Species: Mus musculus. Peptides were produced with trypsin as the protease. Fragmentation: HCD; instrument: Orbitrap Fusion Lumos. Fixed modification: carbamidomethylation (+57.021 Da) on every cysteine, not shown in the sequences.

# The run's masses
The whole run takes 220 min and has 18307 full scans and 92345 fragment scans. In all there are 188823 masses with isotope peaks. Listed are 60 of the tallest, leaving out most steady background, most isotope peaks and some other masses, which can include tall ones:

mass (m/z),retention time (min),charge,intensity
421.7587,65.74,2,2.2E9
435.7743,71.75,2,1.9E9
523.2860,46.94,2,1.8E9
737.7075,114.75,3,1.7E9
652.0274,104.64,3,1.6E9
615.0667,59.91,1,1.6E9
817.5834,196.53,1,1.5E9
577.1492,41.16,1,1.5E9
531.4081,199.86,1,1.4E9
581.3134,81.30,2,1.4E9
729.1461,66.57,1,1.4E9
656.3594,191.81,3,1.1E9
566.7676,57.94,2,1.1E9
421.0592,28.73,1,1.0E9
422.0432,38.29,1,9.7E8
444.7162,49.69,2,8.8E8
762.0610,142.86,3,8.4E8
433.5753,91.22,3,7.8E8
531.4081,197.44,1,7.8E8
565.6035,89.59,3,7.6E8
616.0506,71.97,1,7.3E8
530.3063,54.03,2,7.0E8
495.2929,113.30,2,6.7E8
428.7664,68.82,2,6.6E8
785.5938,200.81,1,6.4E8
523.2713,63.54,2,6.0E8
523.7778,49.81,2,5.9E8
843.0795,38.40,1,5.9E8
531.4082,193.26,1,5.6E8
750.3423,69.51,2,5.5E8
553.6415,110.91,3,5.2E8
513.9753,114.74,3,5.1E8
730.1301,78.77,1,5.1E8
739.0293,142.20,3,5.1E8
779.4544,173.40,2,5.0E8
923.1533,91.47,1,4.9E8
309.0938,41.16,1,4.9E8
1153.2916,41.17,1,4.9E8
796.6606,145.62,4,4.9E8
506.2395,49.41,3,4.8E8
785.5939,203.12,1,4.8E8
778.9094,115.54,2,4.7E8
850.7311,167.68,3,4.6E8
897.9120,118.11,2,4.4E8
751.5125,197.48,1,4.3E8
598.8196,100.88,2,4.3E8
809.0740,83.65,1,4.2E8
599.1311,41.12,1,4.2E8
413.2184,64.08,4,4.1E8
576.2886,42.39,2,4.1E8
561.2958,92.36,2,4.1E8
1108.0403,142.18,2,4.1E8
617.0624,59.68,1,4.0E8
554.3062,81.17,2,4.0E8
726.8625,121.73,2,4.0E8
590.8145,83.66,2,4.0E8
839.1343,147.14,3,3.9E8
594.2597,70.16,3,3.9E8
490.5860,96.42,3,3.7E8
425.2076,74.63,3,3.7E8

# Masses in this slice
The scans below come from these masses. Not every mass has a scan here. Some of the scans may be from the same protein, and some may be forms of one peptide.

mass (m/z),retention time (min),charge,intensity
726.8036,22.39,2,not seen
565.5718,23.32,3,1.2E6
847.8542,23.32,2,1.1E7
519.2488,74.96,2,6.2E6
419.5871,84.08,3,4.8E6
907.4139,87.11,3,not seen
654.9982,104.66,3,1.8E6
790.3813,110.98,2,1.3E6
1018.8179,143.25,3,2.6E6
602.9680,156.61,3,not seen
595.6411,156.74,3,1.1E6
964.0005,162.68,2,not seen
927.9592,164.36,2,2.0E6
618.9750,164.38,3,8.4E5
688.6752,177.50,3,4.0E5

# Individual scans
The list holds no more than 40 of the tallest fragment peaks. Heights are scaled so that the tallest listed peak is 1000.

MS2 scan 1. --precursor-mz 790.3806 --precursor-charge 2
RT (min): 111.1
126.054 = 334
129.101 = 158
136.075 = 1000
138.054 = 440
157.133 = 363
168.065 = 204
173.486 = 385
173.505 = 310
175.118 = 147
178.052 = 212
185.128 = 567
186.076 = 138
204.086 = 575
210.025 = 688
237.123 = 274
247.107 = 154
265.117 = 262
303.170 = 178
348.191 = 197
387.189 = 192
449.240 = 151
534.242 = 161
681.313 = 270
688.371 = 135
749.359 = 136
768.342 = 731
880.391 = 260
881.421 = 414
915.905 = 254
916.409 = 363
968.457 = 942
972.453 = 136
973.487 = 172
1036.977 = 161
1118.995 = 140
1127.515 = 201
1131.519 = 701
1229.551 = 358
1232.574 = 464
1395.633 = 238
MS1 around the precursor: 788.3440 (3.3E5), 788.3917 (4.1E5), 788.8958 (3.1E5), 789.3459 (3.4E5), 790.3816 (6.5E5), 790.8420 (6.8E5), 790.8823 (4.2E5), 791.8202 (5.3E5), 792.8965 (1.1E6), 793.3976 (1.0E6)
Peptide: IAYTYSISFEEEK (prob. 99%)
Annotation: y1-H2O = 129.101 | immonium Y = 136.075 | a2 = 157.133 | b2 = 185.128 | int(YT-CO) = 237.123 | int(YT-H2O) = 247.107 | int(YT) = 265.117 | b3 = 348.191 | y3-H2O = 387.189 | b4 = 449.240 | y4 = 534.242 | y5 = 681.313 | y6 = 768.342 | y7 = 881.421 | y8 = 968.457 | y9 = 1131.519 | y10 = 1232.574 | y11 = 1395.633

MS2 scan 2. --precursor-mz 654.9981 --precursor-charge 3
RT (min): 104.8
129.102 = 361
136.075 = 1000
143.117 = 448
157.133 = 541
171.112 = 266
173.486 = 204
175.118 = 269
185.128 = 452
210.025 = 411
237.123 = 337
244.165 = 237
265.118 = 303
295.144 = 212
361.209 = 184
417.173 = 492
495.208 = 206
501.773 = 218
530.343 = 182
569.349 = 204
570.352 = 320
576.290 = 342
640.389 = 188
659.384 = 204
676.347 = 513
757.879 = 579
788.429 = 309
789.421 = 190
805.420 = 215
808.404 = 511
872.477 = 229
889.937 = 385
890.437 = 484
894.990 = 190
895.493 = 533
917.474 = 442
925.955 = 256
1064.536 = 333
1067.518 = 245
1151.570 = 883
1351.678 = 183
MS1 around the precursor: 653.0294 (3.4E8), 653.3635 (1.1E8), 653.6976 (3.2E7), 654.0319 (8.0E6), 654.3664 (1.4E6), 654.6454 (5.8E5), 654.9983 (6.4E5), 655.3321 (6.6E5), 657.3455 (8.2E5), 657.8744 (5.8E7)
Compared with scan 1, this peptide measures about 383.23 Da heavier. Shared peaks include scan 1's b2. Shifted by that mass: that scan's y4 to 917.474 (y7 here), y5 to 1064.536 (y8 here), y6 to 1151.570 (y9 here), y8 to 1351.678 (y11 here).
Peptide: IAYTYSISFEEEKNIR (prob. 99%)
Annotation: immonium Y = 136.075 | a2 = 157.133 | y1 = 175.118 | b2 = 185.128 | int(YT-CO) = 237.123 | int(YT) = 265.118 | y4 = 530.343 | y9++ = 576.290 | y5 = 659.384 | y11++ = 676.347 | y12++ = 757.879 | y6 = 788.429 | y13++ = 808.404 | y14++ = 889.937 | y14++ 13C = 890.437 | y7 = 917.474 | y8 = 1064.536 | y9 = 1151.570 | y11 = 1351.678

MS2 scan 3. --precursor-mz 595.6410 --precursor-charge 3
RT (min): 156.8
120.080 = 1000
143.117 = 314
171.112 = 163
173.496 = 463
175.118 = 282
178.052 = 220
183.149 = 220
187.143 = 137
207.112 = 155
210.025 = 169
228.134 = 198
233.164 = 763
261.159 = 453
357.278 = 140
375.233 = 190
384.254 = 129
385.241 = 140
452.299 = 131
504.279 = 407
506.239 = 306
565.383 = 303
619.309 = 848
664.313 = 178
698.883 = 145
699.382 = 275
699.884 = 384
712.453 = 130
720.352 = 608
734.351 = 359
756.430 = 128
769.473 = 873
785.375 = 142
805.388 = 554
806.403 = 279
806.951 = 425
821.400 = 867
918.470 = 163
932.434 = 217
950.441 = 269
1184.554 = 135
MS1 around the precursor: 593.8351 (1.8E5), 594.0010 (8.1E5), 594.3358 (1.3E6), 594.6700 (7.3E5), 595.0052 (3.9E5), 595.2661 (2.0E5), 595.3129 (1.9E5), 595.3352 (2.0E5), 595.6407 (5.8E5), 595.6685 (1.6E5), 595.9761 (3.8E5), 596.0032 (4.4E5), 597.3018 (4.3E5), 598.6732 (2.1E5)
Peptide: LFIGGLSFETTDESLR (prob. 99%)
Annotation: immonium F = 120.080 | int(IG-CO) = 143.117 | int(IG) = 171.112 | y1 = 175.118 | int(IGG) = 228.134 | a2 = 233.164 | b2 = 261.159 | y3 = 375.233 | y4 = 504.279 | y5 = 619.309 | y6 = 720.352 | y7 = 821.400 | y8-H2O = 932.434 | y8 = 950.441 | y10 = 1184.554

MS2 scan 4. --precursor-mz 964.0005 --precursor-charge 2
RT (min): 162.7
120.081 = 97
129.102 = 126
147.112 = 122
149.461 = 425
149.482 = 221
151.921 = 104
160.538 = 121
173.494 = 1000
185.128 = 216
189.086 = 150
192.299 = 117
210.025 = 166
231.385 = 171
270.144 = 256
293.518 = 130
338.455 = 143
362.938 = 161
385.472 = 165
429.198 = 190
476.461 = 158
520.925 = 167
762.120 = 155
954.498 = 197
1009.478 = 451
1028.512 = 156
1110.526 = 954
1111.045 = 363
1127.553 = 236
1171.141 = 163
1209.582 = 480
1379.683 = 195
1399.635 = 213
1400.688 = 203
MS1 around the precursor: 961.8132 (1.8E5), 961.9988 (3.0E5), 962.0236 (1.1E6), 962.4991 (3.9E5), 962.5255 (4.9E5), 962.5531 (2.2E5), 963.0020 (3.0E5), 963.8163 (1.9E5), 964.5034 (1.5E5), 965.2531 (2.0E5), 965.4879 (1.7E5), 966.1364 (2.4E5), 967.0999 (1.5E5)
Peptide: TSVLFGLVTGTENQFASR (prob. 90%)
Annotation: immonium F = 120.081 | b2 = 189.086 | b3-H2O = 270.144 | y9 = 1009.478 | y10 = 1110.526 | y11 = 1209.582 | y13 = 1379.683

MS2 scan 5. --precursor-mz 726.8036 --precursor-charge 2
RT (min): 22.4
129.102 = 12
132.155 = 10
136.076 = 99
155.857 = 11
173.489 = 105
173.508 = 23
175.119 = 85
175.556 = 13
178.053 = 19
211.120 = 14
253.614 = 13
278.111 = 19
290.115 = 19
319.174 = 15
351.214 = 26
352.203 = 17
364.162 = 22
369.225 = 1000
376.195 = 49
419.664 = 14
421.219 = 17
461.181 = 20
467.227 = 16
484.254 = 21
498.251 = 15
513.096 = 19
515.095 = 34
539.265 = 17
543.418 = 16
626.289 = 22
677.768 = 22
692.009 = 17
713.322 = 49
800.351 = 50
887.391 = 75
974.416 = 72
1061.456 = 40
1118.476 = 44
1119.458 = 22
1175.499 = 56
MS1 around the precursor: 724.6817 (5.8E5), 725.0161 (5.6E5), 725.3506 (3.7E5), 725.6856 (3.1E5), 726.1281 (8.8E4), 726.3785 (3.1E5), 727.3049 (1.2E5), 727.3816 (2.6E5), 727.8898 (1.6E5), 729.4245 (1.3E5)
Peptide: GGYGGSSSSSSYGSGR (prob. 99%)
Annotation: immonium Y = 136.076 | y1 = 175.119 | b3 = 278.111 | y3 = 319.174 | y4 = 376.195 | b6-H2O = 461.181 | y5 = 539.265 | y6 = 626.289 | y7 = 713.322 | y8 = 800.351 | y9 = 887.391 | y10 = 974.416 | y11 = 1061.456 | y12 = 1118.476 | y13 = 1175.499

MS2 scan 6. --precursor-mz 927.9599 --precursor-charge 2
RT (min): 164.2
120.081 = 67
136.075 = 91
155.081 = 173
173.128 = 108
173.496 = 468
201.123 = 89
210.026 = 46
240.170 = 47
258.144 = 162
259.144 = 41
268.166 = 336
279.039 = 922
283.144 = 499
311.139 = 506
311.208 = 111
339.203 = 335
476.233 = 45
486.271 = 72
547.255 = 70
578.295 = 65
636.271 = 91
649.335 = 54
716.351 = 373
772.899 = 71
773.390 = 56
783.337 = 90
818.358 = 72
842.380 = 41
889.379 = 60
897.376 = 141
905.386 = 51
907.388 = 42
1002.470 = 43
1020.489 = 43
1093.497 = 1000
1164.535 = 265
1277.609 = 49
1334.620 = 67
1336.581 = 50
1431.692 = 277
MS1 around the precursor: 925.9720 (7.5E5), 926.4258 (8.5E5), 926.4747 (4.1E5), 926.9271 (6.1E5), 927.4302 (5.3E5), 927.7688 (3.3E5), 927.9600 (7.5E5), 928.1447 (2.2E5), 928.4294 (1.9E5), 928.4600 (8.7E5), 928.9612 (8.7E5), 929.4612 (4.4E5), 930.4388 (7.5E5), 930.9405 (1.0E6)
Peptide: FYLPGLAPVNFCAEEK (prob. 99%)
Annotation: immonium F = 120.081 | immonium Y = 136.075 | int(PG) = 155.081 | y2-H2O = 258.144 | int(LPG) = 268.166 | a2 = 283.144 | b2 = 311.139 | int(PGLA) = 339.203 | y4 = 476.233 | y9++ = 547.255 | b5 = 578.295 | y5 = 636.271 | y13++ = 716.351 | y14++ = 772.899 | y6 = 783.337 | y7 = 897.376 | y9 = 1093.497 | y10 = 1164.535 | y11 = 1277.609 | y12 = 1334.620 | y13 = 1431.692

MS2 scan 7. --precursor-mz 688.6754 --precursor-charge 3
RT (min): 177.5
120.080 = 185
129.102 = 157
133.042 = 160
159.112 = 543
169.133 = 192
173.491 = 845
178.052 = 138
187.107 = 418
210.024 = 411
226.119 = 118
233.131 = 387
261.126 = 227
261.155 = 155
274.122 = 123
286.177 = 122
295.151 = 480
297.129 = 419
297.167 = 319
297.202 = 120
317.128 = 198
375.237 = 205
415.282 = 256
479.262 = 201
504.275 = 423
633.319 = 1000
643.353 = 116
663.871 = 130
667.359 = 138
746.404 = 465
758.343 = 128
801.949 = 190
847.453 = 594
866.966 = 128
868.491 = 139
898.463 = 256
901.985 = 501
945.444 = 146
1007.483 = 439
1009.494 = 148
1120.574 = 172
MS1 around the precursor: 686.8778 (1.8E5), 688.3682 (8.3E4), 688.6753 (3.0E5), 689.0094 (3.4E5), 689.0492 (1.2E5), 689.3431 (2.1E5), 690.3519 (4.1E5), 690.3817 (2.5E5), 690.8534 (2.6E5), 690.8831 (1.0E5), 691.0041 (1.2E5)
Peptide: SVVGCIQAELCTIEEVTR (prob. 99%)
Annotation: immonium C(cam) = 133.042 | a2 = 159.112 | b2 = 187.107 | b3 = 286.177 | int(VGC) = 317.128 | y3 = 375.237 | y4 = 504.275 | y5 = 633.319 | y6 = 746.404 | y7 = 847.453 | y8 = 1007.483 | y9 = 1120.574

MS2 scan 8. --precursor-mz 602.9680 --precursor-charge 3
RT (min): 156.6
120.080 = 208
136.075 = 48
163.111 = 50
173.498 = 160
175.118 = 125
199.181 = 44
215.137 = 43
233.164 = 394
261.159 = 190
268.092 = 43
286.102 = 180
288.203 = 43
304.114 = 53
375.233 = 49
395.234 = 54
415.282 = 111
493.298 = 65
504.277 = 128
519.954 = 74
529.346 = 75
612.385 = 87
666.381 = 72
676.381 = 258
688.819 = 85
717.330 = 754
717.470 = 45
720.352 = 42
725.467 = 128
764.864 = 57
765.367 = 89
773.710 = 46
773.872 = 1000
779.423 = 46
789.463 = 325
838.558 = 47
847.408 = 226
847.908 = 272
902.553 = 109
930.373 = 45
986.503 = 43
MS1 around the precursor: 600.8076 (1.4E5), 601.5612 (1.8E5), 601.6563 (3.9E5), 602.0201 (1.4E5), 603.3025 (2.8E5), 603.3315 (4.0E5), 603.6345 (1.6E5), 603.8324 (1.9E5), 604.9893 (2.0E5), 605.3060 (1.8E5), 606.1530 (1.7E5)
Compared with scan 3, the neutral mass is about 21.98 Da heavier. Shared peaks include scan 3's b2, y1, y3, y4 and y6.
Peptide: LFIGGLSFETTDESLR, carrying a sodium ion in place of a proton (+21.982 Da) at an undetermined site (prob. 90%)
Annotation: immonium F = 120.080 | y1 = 175.118 | a2 = 233.164 | b2 = 261.159 | y2 = 288.203 | y3 = 375.233 | y4 = 504.277 | y12++ = 688.819 | y13++ = 717.330 | y6 = 720.352 | y14-H2O++ = 764.864 | y14-H2O++ 13C = 765.367 | y14++ = 773.872 | y15++ = 847.408 | y15++ 13C = 847.908 | b9 = 986.503

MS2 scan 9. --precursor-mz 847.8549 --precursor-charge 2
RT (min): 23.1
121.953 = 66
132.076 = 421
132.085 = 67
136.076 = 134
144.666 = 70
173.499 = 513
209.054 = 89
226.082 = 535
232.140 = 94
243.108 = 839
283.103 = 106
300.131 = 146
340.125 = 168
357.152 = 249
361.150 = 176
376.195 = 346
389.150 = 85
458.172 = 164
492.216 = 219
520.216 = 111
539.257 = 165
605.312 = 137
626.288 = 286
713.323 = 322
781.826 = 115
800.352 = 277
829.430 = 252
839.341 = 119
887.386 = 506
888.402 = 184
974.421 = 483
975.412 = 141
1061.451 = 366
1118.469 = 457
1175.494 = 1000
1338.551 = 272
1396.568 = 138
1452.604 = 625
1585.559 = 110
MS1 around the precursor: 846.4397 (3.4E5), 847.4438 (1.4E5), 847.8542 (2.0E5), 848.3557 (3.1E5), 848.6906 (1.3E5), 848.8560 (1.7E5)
Relative to scan 5, the neutral mass is about 242.10 Da heavier. Recurring here: that scan's y6, y7, y8, y9, y10, y11, y12 and y13. Shifted by that mass: that scan's b3 to 520.216 (b5 here).
Peptide: NQGGYGGSSSSSSYGSGR (prob. 99%)
Annotation: immonium Y = 136.076 | b2-NH3 = 226.082 | y2 = 232.140 | b2 = 243.108 | b3-NH3 = 283.103 | b3 = 300.131 | b4-NH3 = 340.125 | b4 = 357.152 | y4 = 376.195 | b5 = 520.216 | y5 = 539.257 | y6 = 626.288 | y7 = 713.323 | y17-H2O++ = 781.826 | y8 = 800.352 | parent-NH3++ = 839.341 | y9 = 887.386 | y10 = 974.421 | y11 = 1061.451 | y12 = 1118.469 | y13 = 1175.494 | y14 = 1338.551 | y16 = 1452.604

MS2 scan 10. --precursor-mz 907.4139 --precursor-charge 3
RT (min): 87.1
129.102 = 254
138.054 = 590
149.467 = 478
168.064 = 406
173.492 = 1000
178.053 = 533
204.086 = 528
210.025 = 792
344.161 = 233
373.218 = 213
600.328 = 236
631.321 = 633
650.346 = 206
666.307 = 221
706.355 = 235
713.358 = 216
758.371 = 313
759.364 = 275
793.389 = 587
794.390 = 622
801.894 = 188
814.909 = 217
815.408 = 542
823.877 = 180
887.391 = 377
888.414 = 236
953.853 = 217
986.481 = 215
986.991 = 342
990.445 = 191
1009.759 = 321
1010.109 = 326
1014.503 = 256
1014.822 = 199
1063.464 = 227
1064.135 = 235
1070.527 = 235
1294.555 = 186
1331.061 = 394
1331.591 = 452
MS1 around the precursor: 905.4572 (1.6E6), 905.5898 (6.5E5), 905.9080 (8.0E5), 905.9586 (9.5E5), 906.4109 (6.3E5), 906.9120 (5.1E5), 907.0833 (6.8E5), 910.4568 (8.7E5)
Peptide: unidentified

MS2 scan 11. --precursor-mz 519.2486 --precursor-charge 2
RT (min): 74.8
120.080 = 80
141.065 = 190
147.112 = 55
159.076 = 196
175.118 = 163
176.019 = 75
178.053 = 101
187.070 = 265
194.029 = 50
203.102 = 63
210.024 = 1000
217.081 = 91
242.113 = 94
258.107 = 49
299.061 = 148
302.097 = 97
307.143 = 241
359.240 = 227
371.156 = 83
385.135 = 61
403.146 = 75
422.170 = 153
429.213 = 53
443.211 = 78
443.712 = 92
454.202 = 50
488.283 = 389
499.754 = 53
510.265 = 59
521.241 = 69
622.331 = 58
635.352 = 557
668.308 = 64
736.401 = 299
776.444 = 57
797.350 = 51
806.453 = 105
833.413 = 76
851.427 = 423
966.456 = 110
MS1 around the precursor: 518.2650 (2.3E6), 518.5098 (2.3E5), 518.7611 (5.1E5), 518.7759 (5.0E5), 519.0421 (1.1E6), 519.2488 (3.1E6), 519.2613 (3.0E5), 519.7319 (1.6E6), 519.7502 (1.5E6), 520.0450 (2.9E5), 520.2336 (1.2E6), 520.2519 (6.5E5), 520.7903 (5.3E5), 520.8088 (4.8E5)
Peptide: ADDTFEALR (prob. 99%)
Annotation: immonium F = 120.080 | a2 = 159.076 | y1 = 175.118 | b2 = 187.070 | int(DT) = 217.081 | b3 = 302.097 | y3 = 359.240 | b4-H2O = 385.135 | b4 = 403.146 | y4 = 488.283 | y5 = 635.352 | y6 = 736.401 | y7-H2O = 833.413 | y7 = 851.427 | y8 = 966.456

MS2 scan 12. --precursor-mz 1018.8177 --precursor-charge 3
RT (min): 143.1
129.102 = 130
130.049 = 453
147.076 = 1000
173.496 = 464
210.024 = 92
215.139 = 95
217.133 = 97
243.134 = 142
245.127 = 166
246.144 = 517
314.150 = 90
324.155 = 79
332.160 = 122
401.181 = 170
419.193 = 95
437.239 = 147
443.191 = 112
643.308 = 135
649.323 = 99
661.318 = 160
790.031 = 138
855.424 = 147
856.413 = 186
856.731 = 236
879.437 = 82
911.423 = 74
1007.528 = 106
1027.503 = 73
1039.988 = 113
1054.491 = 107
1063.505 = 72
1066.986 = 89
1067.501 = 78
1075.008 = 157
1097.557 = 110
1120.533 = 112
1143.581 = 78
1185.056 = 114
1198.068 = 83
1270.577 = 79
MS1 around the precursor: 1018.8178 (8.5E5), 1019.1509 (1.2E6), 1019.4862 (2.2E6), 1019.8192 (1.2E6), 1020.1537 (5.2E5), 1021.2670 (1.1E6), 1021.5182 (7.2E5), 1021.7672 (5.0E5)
Peptide: IEPFSSPPELPDVMKPQDSGGSANEQAVQ (prob. 60%) / something unlisted (prob. 40%)
Annotation: y1-NH3 = 130.049 | y1 = 147.076 | a2 = 215.139 | int(PF-CO) = 217.133 | b2 = 243.134 | int(PF) = 245.127 | y2 = 246.144 | int(PFS-H2O) = 314.150 | int(PPE) = 324.155 | int(PFS) = 332.160 | int(PFSS) = 419.193 | int(PPEL) = 437.239 | int(ANEQ) = 443.191 | b6-H2O = 643.308 | b6 = 661.318 | b8 = 855.424 | b20-H2O++ = 1067.501 | b10 = 1097.557

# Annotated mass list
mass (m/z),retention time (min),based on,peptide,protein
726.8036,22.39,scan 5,GGYGGSSSSSSYGSGR,Hnrnpa1
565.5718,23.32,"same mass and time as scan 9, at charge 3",NQGGYGGSSSSSSYGSGR,Hnrnpa1
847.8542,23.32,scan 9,NQGGYGGSSSSSSYGSGR,Hnrnpa1
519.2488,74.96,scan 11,ADDTFEALR,Elob
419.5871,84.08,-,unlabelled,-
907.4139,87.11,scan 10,unlabelled,-
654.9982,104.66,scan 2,IAYTYSISFEEEKNIR,Tm9sf2
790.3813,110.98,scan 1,IAYTYSISFEEEK,Tm9sf2
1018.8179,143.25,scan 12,IEPFSSPPELPDVMKPQDSGGSANEQAVQ (uncertain),"Elob, if the peptide is right"
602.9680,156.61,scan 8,LFIGGLSFETTDESLR with a sodium ion in place of a proton (+21.982 Da) (unlocalised),Hnrnpa1
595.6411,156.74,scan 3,LFIGGLSFETTDESLR,Hnrnpa1
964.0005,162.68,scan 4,TSVLFGLVTGTENQFASR,Cog1
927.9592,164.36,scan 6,FYLPGLAPVNFCAEEK,Tm9sf2
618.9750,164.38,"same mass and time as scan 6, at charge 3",FYLPGLAPVNFCAEEK,Tm9sf2
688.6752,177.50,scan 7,SVVGCIQAELCTIEEVTR,Cog1

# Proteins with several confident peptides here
- Scans 1, 2 and 6: 3 peptides of Transmembrane 9 superfamily member 2 (Tm9sf2, P58021). These scans cover residues 36-51 and 266-281 of its 662 residues.
- Scans 3, 5, 8 and 9: 3 peptides of Heterogeneous nuclear ribonucleoprotein A1 (Hnrnpa1, P49312). These scans cover residues 16-31 and 301-318 of its 320 residues.
- Scans 4 and 7: 2 peptides of Conserved oligomeric Golgi complex subunit 1 (Cog1, Q9Z160). These scans cover residues 578-595 and 870-887 of its 980 residues.